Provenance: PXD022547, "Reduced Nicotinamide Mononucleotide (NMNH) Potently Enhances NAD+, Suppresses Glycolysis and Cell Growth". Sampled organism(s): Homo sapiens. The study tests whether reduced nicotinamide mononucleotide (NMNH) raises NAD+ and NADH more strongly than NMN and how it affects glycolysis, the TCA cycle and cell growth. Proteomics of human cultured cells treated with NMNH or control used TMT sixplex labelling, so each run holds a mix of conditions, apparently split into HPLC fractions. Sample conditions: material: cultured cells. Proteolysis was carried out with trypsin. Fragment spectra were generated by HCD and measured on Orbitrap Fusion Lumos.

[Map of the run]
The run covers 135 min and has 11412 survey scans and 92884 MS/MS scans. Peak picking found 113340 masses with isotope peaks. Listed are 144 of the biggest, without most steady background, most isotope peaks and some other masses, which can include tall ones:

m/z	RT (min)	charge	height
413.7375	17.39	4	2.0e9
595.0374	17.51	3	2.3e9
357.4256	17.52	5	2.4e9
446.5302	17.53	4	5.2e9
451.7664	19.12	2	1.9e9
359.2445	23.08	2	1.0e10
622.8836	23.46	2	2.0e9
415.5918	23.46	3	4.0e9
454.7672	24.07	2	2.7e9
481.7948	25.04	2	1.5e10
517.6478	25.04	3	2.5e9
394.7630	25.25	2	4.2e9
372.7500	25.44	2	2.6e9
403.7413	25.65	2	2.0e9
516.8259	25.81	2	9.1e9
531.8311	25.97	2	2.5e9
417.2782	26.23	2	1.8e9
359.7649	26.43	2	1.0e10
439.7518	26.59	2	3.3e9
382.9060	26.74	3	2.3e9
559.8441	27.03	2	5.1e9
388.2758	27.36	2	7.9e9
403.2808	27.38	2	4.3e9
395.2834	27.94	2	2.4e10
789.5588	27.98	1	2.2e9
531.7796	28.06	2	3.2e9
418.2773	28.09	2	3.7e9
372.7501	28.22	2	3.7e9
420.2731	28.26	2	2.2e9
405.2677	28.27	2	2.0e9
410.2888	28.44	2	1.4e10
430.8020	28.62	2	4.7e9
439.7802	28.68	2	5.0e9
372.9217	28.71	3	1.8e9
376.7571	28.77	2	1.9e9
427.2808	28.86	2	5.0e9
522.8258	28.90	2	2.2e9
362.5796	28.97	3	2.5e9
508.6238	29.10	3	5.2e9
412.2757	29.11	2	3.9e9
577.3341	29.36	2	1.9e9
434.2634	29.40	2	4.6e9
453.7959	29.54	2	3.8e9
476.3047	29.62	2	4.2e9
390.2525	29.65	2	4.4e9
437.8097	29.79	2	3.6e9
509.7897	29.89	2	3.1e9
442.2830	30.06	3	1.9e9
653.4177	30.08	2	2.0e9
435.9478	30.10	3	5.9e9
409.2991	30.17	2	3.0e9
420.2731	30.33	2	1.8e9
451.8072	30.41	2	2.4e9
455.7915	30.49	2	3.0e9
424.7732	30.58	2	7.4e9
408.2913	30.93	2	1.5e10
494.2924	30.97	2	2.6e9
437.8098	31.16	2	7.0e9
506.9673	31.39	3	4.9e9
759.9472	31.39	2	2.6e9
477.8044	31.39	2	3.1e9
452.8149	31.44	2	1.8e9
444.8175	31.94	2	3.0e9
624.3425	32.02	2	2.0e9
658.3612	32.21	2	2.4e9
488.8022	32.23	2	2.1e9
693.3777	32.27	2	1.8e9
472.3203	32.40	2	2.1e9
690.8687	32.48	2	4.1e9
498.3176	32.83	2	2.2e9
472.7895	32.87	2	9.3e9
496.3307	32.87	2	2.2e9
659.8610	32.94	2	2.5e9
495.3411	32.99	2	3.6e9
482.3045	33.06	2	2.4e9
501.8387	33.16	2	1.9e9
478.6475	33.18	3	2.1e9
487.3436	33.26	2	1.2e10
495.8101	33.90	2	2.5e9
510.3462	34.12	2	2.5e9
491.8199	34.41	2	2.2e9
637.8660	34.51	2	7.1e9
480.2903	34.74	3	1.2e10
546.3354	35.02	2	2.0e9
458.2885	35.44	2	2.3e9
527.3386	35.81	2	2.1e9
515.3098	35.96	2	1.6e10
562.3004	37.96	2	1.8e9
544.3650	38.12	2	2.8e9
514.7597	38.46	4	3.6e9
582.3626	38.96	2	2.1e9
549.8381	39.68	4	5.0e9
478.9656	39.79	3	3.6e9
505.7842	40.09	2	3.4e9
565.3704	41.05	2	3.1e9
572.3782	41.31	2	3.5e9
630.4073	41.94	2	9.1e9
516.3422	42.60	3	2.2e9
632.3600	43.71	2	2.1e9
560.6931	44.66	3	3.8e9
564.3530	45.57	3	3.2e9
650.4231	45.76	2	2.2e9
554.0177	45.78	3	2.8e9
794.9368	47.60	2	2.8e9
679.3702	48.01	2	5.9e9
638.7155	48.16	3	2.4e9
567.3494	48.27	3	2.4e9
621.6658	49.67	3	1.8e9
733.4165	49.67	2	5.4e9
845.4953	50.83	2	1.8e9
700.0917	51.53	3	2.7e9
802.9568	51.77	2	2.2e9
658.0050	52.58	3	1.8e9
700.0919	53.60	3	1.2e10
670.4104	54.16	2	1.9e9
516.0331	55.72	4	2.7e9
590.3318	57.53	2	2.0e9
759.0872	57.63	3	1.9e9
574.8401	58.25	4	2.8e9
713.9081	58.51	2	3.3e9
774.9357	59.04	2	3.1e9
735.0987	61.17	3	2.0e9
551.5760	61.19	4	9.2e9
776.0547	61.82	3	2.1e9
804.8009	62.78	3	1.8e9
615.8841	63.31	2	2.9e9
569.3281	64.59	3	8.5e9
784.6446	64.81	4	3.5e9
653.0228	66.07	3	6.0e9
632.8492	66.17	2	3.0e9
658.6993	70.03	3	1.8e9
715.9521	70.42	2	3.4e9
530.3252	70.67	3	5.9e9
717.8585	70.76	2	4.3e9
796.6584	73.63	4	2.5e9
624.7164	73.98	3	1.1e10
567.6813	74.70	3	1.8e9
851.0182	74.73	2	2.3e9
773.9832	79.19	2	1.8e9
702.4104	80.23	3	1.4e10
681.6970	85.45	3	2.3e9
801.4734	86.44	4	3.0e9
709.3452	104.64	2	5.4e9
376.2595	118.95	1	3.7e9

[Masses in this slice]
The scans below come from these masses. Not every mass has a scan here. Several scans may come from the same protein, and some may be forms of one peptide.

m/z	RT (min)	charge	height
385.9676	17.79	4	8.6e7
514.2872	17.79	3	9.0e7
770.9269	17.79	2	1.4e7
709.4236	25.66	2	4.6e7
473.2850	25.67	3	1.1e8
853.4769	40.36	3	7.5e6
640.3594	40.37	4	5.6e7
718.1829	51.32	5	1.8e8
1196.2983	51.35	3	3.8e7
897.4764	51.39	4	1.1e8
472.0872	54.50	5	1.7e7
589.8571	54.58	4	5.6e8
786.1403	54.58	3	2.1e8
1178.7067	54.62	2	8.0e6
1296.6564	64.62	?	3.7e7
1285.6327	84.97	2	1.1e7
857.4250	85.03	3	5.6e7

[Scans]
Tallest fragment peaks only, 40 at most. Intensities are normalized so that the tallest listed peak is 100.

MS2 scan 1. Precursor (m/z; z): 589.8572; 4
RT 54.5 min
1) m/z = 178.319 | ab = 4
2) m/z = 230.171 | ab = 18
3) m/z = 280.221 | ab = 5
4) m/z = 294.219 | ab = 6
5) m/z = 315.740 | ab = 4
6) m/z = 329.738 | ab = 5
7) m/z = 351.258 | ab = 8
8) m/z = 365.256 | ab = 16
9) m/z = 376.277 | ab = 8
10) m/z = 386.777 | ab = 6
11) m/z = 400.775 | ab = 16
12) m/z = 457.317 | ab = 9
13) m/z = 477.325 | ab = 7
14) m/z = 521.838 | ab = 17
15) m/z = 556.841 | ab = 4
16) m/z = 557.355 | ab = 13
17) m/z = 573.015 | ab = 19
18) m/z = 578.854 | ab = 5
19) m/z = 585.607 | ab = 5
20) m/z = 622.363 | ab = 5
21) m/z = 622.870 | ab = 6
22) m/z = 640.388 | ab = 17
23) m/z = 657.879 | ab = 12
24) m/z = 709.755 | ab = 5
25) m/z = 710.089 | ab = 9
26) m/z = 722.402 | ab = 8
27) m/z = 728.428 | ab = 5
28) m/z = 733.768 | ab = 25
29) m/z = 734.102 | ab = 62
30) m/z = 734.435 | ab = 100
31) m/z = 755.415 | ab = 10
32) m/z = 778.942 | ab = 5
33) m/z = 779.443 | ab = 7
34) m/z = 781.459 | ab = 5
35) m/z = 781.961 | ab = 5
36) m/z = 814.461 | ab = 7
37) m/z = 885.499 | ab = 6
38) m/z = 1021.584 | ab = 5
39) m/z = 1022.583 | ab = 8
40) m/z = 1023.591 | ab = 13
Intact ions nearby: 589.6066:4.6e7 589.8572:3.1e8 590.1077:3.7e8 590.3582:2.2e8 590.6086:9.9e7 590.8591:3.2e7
Annotated peaks:
y1+: 376.277
y2+: 477.325
y3+: 640.388
y4+: 755.415
y5++: 556.841
y6++: 622.363
y7++: 657.879
y8++: 722.402
y9++: 778.942
y10++: 814.461
y12++: 885.499
b1++: 294.219
b2++: 329.738
b3++: 365.256
b4++: 400.775
b5++: 457.317
b6++: 521.838
b7++: 557.355
b10+++: 573.015
precursor-NH3++++: 585.607
tag ion: 230.171
y6++ 13C: 622.870
y9++ 13C: 779.443
Putative IDs:
1. [+229.1629]-K[+229.1629]AAALEAMK[+229.1629]DYTK[+229.1629] (99%)

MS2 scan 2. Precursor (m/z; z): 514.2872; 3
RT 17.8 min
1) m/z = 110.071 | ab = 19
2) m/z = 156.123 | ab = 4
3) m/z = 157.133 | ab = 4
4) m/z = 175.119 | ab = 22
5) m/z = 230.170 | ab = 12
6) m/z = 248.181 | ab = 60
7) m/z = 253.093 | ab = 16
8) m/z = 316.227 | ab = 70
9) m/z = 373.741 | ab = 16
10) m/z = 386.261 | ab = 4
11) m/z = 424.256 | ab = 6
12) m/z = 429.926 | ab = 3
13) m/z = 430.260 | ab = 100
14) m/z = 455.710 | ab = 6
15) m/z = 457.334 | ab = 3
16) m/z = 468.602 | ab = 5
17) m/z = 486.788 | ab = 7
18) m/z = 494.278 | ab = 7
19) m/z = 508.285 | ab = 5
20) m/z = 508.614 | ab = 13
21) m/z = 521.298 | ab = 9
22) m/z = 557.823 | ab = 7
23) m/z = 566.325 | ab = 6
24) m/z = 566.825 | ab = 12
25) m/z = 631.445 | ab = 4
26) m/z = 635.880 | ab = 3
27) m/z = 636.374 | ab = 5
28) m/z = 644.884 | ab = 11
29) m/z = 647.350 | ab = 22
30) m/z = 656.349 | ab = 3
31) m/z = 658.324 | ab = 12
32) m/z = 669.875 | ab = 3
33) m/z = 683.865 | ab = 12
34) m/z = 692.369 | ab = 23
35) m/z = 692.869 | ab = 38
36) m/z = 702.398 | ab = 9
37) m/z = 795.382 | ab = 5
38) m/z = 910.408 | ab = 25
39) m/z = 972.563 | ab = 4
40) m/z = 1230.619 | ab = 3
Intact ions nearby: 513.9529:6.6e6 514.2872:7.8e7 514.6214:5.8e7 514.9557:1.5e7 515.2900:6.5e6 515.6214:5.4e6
Annotated peaks:
y1+: 175.119
y3+: 631.445
y3++: 316.227
y4++: 373.741
y6+: 972.563
y6++: 486.788
b5+: 795.382
b6+: 910.408
b6++: 455.710
b8++: 683.865
y7-H2O++: 521.298
precursor-H2O+++: 508.285
precursor-NH3+++: 508.614
imm. H: 110.071
tag ion: 230.170
Putative IDs:
1. [+229.1629]-HDSPEDVK[+229.1629]R (98%)

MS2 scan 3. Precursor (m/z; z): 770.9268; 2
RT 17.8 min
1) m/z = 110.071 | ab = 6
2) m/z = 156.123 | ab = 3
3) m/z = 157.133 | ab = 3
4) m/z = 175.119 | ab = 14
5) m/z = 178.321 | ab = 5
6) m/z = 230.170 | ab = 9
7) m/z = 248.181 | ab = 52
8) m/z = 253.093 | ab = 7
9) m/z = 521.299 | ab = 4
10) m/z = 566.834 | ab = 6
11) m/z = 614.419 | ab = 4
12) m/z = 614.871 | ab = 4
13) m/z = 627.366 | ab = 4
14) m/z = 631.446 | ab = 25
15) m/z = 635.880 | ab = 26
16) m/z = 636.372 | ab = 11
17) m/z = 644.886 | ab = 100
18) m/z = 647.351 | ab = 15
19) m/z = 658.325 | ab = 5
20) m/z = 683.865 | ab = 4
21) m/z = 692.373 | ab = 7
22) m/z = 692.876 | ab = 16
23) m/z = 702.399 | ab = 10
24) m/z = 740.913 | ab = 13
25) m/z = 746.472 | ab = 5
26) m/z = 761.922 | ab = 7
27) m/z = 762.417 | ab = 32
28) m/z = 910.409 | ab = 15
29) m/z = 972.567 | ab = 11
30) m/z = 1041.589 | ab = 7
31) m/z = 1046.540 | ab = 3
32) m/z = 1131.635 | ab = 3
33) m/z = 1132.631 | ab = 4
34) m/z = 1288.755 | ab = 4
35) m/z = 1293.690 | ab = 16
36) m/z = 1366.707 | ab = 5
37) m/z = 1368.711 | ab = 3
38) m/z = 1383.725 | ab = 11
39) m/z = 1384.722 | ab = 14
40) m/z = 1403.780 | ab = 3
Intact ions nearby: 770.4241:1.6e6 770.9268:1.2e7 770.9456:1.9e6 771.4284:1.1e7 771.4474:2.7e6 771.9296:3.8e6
Same neutral mass as scan 2, in a different charge state and at about the same time. Shared peaks include scan 2's b6+, b8++, y1+, y3+ and y6+.
Annotated peaks:
y1+: 175.119
y3+: 631.446
y4+: 746.472
y6+: 972.567
b6+: 910.409
b8++: 683.865
y3-NH3+: 614.419
y7-H2O+: 1041.589
y7-H2O++: 521.299
precursor-H2O++: 761.922
precursor-NH3++: 762.417
imm. H: 110.071
tag ion: 230.170
Putative IDs:
1. [+229.1629]-HDSPEDVK[+229.1629]R (99%)

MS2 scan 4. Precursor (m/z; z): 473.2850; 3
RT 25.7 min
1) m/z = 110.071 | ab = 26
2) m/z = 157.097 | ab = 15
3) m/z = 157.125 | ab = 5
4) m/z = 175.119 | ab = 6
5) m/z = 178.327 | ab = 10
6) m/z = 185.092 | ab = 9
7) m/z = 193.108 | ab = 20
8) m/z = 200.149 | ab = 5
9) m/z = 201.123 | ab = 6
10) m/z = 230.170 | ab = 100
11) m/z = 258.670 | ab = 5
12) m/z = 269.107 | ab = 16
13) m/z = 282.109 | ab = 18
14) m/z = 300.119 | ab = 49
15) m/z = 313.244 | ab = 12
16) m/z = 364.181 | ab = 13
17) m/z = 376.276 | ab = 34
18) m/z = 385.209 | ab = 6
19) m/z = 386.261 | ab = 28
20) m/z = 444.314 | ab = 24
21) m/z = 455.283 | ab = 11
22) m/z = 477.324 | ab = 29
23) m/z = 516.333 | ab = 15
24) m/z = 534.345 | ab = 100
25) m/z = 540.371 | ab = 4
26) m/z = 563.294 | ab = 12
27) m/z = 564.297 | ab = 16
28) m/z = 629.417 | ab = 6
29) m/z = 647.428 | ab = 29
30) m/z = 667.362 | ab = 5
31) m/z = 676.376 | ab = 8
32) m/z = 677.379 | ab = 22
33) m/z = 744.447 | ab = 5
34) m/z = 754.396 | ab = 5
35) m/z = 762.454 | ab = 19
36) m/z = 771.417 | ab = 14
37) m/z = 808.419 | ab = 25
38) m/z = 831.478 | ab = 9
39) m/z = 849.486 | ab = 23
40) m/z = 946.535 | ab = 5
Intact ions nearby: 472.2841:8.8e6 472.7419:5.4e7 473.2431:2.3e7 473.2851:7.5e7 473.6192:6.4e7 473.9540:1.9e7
Annotated peaks:
y1+: 376.276
y2+: 477.324
y3+: 534.345
y4+: 647.428
y5+: 762.454
y6+: 849.486
y7+: 946.535
b5+: 771.417
y3-H2O+: 516.333
y3-H2O++: 258.670
y4-H2O+: 629.417
y5-H2O+: 744.447
y6-H2O+: 831.478
b2-NH3+: 455.283
b5-NH3+: 754.396
a2+: 444.314
internal PS-CO: 157.097
internal PS: 185.092
internal PSD-H2O: 282.109
internal PSD: 300.119
tag ion: 230.170
Putative IDs:
1. NK[+229.1629]PSDLGTK[+229.1629] (99%)

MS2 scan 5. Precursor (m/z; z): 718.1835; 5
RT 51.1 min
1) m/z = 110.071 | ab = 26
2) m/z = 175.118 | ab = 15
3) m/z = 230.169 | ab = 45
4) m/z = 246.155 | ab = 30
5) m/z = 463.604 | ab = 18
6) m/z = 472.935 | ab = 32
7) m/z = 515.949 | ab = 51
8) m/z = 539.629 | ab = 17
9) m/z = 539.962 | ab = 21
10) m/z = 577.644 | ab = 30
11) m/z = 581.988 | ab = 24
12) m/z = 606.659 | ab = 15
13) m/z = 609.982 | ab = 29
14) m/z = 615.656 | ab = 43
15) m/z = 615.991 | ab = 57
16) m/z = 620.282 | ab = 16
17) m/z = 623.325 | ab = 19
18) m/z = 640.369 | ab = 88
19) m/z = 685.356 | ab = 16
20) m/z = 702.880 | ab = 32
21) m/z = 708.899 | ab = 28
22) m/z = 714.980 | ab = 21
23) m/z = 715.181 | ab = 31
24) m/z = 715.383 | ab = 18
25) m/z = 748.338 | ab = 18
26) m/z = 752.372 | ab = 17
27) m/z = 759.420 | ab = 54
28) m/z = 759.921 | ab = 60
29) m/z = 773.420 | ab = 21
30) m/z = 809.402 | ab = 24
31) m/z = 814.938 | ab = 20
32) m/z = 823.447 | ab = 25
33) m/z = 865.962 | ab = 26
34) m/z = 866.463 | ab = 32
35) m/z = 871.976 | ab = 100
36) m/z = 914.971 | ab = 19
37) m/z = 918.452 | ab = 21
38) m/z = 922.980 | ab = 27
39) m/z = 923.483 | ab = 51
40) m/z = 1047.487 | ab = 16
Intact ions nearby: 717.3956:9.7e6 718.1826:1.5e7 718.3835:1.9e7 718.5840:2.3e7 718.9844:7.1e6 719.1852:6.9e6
Annotated peaks:
y1+: 175.118
y2+: 246.155
y5+: 620.282
y6+: 748.338
y8+: 918.452
y9+: 1047.487
y10++: 702.880
y11++: 759.420
y12++: 823.447
y13++: 871.976
b3+: 623.325
b4+: 752.372
b7++: 640.369
b8++: 708.899
b8+++: 472.935
b9++: 773.420
b9+++: 515.949
b10+++: 539.629
b11++: 865.962
b11+++: 577.644
b12++: 922.980
b12+++: 615.656
y12-NH3++: 814.938
imm. H: 110.071
tag ion: 230.169
b10+++ 13C: 539.962
b12+++ 13C: 615.991
y11++ 13C: 759.921
b11++ 13C: 866.463
b12++ 13C: 923.483
Putative IDs:
1. [+229.1629]-TYEEGLK[+229.1629]HEANNPQLK[+229.1629]EGLQNMEAR (99%)

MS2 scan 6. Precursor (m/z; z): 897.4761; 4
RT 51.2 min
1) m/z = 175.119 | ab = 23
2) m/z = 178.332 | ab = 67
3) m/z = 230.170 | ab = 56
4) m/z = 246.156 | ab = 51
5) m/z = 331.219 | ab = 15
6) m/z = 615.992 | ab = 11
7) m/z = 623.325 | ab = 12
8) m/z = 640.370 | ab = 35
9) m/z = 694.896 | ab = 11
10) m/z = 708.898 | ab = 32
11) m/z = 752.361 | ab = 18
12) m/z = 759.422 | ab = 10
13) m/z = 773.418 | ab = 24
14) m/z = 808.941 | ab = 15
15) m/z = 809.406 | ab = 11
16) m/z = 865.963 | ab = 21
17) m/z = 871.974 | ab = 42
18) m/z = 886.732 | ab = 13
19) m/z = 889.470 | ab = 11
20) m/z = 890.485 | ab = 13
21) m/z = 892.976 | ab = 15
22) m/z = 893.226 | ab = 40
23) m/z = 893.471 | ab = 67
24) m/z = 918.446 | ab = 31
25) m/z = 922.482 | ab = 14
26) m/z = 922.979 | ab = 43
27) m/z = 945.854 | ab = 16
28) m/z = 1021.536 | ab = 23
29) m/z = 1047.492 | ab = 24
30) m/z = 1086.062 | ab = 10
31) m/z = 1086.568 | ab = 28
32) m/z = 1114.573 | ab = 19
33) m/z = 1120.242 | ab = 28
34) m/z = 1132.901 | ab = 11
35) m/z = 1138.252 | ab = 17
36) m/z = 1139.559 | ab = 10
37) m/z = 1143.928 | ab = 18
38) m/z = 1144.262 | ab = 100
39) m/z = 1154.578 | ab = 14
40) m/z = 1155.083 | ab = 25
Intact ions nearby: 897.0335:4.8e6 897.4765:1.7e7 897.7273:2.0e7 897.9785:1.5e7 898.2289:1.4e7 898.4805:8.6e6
Same neutral mass as scan 5, in a different charge state and at about the same time. The peaks in common include scan 5's b11++, b12++, y1+, y2+, y8+, y9+, y11++ and y13++.
Annotated peaks:
y1+: 175.119
y2+: 246.156
y8+: 918.446
y9+: 1047.492
y11++: 759.422
y13++: 871.974
y16++: 1021.536
y17++: 1086.062
y18++: 1154.578
y21+++: 945.854
b1+: 331.219
b3+: 623.325
b4+: 752.361
b6+: 922.482
b7++: 640.370
b8++: 708.898
b9++: 773.418
b10++: 808.941
b11++: 865.963
b12++: 922.979
b17+++: 890.485
b23+++: 1114.573
b24+++: 1138.252
precursor-H2O++++: 892.976
precursor-NH3++++: 893.226
tag ion: 230.170
precursor-NH3++++ 13C: 893.471
y18++ 13C: 1155.083
Putative IDs:
1. [+229.1629]-TYEEGLK[+229.1629]HEANNPQLK[+229.1629]EGLQNMEAR (99%)

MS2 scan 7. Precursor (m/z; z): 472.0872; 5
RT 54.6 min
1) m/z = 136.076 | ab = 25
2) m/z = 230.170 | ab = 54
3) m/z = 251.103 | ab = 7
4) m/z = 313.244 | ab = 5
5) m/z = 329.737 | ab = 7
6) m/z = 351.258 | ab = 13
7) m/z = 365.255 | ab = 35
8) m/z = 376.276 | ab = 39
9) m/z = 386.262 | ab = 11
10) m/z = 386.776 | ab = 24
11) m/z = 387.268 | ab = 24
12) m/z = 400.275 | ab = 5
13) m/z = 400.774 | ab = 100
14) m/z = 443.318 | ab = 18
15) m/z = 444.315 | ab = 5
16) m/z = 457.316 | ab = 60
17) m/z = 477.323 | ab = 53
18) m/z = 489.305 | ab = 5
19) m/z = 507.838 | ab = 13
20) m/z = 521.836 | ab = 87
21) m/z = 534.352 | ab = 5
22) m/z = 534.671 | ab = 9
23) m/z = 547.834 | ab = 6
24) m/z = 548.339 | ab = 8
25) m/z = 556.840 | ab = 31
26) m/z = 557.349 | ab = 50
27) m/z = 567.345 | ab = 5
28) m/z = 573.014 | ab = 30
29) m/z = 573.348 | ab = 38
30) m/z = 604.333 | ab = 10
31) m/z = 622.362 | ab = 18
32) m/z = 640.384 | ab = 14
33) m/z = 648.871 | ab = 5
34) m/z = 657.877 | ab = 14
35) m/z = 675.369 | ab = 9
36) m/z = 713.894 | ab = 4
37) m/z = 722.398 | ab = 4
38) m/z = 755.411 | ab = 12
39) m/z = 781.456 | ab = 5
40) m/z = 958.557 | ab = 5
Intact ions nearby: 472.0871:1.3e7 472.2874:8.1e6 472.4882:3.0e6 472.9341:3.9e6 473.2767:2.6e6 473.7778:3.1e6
Same neutral mass as scan 1, at another charge and at about the same time. Shared peaks include that scan's y1+, y2+, y3+, y4+, y5++, y6++, y7++ and y8++.
Annotated peaks:
y1+: 376.276
y2+: 477.323
y3+: 640.384
y4+: 755.411
y5++: 556.840
y6++: 622.362
y7++: 657.877
y8++: 722.398
b2++: 329.737
b3++: 365.255
b4++: 400.774
b5++: 457.316
b6++: 521.836
b7++: 557.349
b9+++: 534.671
b10+++: 573.014
y5-H2O++: 547.834
y7-H2O++: 648.871
internal MK[+229.1629]: 489.305
internal MK[+229.1629]D: 604.333
internal AMK[+229.1629]D: 675.369
imm. Y: 136.076
tag ion: 230.170
y5-H2O++ 13C: 548.339
b10+++ 13C: 573.348
Putative IDs:
1. [+229.1629]-K[+229.1629]AAALEAMK[+229.1629]DYTK[+229.1629] (99%)

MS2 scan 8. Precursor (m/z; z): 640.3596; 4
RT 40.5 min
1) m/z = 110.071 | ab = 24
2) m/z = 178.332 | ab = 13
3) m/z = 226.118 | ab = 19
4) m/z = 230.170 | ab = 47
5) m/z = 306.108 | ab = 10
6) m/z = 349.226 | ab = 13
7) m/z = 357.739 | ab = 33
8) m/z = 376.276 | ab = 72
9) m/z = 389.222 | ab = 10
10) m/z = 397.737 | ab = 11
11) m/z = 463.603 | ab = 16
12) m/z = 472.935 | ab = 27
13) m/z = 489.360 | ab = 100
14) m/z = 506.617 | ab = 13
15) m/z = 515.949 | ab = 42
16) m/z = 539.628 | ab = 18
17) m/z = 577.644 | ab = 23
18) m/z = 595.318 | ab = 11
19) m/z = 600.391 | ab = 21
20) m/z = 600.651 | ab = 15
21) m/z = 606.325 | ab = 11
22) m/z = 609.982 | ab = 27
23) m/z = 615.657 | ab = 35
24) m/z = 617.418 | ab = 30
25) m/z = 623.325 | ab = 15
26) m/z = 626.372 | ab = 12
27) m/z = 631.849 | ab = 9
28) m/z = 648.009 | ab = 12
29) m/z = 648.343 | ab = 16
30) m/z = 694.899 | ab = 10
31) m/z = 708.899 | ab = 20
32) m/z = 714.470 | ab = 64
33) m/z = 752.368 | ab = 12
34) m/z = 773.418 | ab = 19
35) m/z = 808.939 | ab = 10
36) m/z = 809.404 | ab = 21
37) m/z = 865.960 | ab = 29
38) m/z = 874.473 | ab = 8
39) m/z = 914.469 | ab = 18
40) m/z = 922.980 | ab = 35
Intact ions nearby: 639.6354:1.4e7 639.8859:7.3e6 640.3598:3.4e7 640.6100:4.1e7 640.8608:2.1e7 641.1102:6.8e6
Compared with scan 6, the neutral mass is about 1028.47 Da lighter. The peaks in common include that scan's b3+, b4+, b8++, b9++, b10++, b11++ and b12++. Moved by the same mass, divided by the ion's charge: that scan's y13++ to 357.739 (y4++ here).
Annotated peaks:
y1+: 376.276
y2+: 489.360
y3+: 617.418
y4+: 714.470
y4++: 357.739
b3+: 623.325
b4+: 752.368
b8++: 708.899
b8+++: 472.935
b9++: 773.418
b9+++: 515.949
b10++: 808.939
b10+++: 539.628
b11++: 865.960
b11+++: 577.644
b12++: 922.980
b12+++: 615.657
b13+++: 648.009
y3-NH3+: 600.391
y4-NH3++: 349.226
b12-NH3++: 914.469
internal PQ: 226.118
imm. H: 110.071
tag ion: 230.170
b13+++ 13C: 648.343
Putative IDs:
1. [+229.1629]-TYEEGLK[+229.1629]HEANNPQLK[+229.1629] (99%)

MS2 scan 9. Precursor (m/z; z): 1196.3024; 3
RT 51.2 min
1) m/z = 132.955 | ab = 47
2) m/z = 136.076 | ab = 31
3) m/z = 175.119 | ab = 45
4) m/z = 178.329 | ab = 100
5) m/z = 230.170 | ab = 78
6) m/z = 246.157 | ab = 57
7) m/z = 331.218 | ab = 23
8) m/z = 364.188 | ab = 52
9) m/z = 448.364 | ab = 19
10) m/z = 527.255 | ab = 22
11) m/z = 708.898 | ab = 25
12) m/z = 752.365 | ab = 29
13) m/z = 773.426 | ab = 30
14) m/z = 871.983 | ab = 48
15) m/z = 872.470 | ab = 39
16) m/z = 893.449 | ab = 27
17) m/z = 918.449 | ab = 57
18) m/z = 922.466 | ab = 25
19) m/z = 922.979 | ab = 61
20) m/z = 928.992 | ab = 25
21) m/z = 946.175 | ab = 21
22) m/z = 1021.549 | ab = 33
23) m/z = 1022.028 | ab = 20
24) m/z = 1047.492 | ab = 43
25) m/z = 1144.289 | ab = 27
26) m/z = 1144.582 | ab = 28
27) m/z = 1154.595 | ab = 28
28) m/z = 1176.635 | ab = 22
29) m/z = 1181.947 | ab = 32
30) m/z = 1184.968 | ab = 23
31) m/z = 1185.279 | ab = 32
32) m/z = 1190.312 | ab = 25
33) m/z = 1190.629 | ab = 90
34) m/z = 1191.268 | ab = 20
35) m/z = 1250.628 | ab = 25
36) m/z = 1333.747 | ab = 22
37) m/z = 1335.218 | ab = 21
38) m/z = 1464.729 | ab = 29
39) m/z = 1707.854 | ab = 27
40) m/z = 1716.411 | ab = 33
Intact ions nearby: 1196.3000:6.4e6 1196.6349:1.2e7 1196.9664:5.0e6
The same neutral mass as scan 5, in a different charge state and at about the same time. Recurring here: scan 5's b8++, b9++, b12++, y1+, y2+, y8+, y9+ and y13++.
Annotated peaks:
y1+: 175.119
y2+: 246.157
y8+: 918.449
y9+: 1047.492
y13++: 871.983
y14++: 928.992
y16++: 1021.549
y18++: 1154.595
b1+: 331.218
b4+: 752.365
b6+: 922.466
b8++: 708.898
b9++: 773.426
b12++: 922.979
b17++: 1335.218
precursor-H2O+++: 1190.312
precursor-NH3+++: 1190.629
imm. Y: 136.076
tag ion: 230.170
Putative IDs:
1. [+229.1629]-TYEEGLK[+229.1629]HEANNPQLK[+229.1629]EGLQNMEAR (99%)

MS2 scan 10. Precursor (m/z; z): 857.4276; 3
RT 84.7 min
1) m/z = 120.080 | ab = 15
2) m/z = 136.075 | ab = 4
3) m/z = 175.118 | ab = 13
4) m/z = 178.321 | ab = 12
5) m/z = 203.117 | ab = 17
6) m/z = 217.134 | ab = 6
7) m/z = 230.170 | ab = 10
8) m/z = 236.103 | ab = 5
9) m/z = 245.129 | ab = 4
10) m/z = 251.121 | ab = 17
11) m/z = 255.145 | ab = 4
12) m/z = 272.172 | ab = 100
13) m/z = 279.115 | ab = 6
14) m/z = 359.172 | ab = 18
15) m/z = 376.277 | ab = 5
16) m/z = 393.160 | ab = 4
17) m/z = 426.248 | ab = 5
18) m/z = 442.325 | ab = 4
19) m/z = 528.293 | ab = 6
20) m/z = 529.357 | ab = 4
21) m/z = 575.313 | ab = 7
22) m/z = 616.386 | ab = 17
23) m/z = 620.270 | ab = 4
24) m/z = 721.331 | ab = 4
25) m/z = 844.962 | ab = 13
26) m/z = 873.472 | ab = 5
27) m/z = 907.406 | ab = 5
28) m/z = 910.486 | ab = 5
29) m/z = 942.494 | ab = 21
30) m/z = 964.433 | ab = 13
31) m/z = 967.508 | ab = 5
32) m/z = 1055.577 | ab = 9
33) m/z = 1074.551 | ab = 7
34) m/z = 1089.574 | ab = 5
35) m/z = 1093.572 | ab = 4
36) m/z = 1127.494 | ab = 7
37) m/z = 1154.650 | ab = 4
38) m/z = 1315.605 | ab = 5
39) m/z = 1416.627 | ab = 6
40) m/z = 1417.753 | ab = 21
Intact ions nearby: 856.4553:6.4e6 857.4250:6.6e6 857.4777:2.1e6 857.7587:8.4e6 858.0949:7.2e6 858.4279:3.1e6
Annotated peaks:
y1+: 175.118
y2+: 272.172
y12++: 844.962
y13++: 910.486
y14++: 967.508
y16++: 1089.574
b2+: 279.115
b3+: 393.160
y2-NH3+: 255.145
a2+: 251.121
internal PF-CO: 217.134
internal PF: 245.129
internal NPF: 359.172
imm. F: 120.080
imm. Y: 136.075
tag ion: 230.170
Putative IDs:
1. FMNPFNMPNLYQK[+229.1629]LESDPR (90%)

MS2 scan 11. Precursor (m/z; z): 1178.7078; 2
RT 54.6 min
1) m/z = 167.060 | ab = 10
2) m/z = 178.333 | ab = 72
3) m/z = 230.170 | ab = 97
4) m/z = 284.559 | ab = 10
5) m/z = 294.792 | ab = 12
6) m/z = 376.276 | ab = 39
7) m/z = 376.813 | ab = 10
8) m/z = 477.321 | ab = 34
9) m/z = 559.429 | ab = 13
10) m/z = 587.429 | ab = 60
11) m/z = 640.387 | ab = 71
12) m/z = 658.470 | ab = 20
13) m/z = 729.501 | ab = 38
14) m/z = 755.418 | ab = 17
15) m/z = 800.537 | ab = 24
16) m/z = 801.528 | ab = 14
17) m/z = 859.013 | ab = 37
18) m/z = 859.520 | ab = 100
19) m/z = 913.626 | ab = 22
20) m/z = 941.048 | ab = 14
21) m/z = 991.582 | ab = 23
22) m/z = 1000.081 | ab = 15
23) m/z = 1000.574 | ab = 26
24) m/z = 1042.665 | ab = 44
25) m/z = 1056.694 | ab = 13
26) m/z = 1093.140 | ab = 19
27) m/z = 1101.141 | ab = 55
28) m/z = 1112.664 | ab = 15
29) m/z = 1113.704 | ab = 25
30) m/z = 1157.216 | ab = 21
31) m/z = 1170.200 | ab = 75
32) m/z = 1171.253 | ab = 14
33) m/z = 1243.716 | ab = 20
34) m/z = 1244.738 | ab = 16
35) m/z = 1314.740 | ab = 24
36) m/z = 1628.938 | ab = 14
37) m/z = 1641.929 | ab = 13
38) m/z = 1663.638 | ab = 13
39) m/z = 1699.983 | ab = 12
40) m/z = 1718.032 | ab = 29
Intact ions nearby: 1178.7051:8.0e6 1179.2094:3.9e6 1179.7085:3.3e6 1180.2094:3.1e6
Same neutral mass as scan 1, in a different charge state and at about the same time. Recurring here: that scan's y1+, y2+, y3+ and y4+.
Annotated peaks:
y1+: 376.276
y2+: 477.321
y3+: 640.387
y4+: 755.418
y5+: 1112.664
y6+: 1243.716
y7+: 1314.740
b1+: 587.429
b2+: 658.470
b3+: 729.501
b4+: 800.537
b5+: 913.626
b6+: 1042.665
b7+: 1113.704
b8+: 1244.738
b10++: 859.013
b10-NH3+: 1699.983
a1+: 559.429
precursor-NH3++: 1170.200
tag ion: 230.170
Putative IDs:
1. [+229.1629]-K[+229.1629]AAALEAMK[+229.1629]DYTK[+229.1629] (99%)

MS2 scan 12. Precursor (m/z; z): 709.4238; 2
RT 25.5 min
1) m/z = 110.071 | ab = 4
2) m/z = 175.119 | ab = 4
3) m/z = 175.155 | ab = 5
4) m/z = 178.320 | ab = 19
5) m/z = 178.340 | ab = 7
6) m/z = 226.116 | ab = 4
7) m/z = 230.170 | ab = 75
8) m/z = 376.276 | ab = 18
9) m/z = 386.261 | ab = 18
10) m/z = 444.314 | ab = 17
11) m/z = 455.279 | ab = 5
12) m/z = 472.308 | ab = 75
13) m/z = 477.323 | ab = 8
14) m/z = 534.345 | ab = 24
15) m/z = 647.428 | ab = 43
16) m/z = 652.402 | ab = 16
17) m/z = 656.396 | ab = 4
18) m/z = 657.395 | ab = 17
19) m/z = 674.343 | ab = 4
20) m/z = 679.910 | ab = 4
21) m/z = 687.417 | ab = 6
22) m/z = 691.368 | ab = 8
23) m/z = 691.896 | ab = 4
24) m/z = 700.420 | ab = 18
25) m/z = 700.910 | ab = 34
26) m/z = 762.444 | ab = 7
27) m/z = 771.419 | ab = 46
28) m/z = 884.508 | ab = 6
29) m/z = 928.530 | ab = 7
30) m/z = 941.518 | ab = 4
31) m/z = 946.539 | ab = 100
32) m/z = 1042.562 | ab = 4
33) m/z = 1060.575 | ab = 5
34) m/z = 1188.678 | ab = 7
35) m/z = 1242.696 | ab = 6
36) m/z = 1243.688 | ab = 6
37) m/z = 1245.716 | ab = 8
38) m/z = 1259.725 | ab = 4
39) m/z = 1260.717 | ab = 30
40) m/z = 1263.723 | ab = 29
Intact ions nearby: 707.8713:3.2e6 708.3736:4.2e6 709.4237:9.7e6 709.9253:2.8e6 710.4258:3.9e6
The same neutral mass as scan 4, at another charge and at about the same time. Recurring here: scan 4's b5+, y1+, y2+, y3+, y4+ and y7+.
Annotated peaks:
y1+: 376.276
y2+: 477.323
y3+: 534.345
y4+: 647.428
y7+: 946.539
y8++: 652.402
b2+: 472.308
b4+: 656.396
b5+: 771.419
b6+: 884.508
b7+: 941.518
b8+: 1042.562
y7-H2O+: 928.530
b2-NH3+: 455.279
a2+: 444.314
precursor-H2O++: 700.420
precursor-NH3++: 700.910
tag ion: 230.170
Putative IDs:
1. NK[+229.1629]PSDLGTK[+229.1629] (99%)

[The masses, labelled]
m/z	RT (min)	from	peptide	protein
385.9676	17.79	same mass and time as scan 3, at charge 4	[+229.1629]-HDSPEDVK[+229.1629]R	STIP1
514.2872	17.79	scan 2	[+229.1629]-HDSPEDVK[+229.1629]R	STIP1
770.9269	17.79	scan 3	[+229.1629]-HDSPEDVK[+229.1629]R	STIP1
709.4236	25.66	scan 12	NK[+229.1629]PSDLGTK[+229.1629]	STIP1
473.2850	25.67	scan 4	NK[+229.1629]PSDLGTK[+229.1629]	STIP1
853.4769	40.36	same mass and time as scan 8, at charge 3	[+229.1629]-TYEEGLK[+229.1629]HEANNPQLK[+229.1629]	STIP1
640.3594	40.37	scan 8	[+229.1629]-TYEEGLK[+229.1629]HEANNPQLK[+229.1629]	STIP1
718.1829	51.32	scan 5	[+229.1629]-TYEEGLK[+229.1629]HEANNPQLK[+229.1629]EGLQNMEAR	STIP1
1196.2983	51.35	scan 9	[+229.1629]-TYEEGLK[+229.1629]HEANNPQLK[+229.1629]EGLQNMEAR	STIP1
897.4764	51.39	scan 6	[+229.1629]-TYEEGLK[+229.1629]HEANNPQLK[+229.1629]EGLQNMEAR	STIP1
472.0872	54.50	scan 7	[+229.1629]-K[+229.1629]AAALEAMK[+229.1629]DYTK[+229.1629]	STIP1
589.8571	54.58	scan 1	[+229.1629]-K[+229.1629]AAALEAMK[+229.1629]DYTK[+229.1629]	STIP1
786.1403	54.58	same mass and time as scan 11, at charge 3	[+229.1629]-K[+229.1629]AAALEAMK[+229.1629]DYTK[+229.1629]	STIP1
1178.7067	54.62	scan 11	[+229.1629]-K[+229.1629]AAALEAMK[+229.1629]DYTK[+229.1629]	STIP1
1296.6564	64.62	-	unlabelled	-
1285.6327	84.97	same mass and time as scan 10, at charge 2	FMNPFNMPNLYQK[+229.1629]LESDPR	STIP1
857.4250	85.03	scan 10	FMNPFNMPNLYQK[+229.1629]LESDPR	STIP1

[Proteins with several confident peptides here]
- Scans 1, 2, 3, 4, 5, 6, 7, 8, 9, 10, 11 and 12: 6 peptides of Stress-induced-phosphoprotein 1 (STIP1, P31948). These scans cover residues 94-118, 124-142, 161-169, 434-446 and 479-487 of its 543 residues.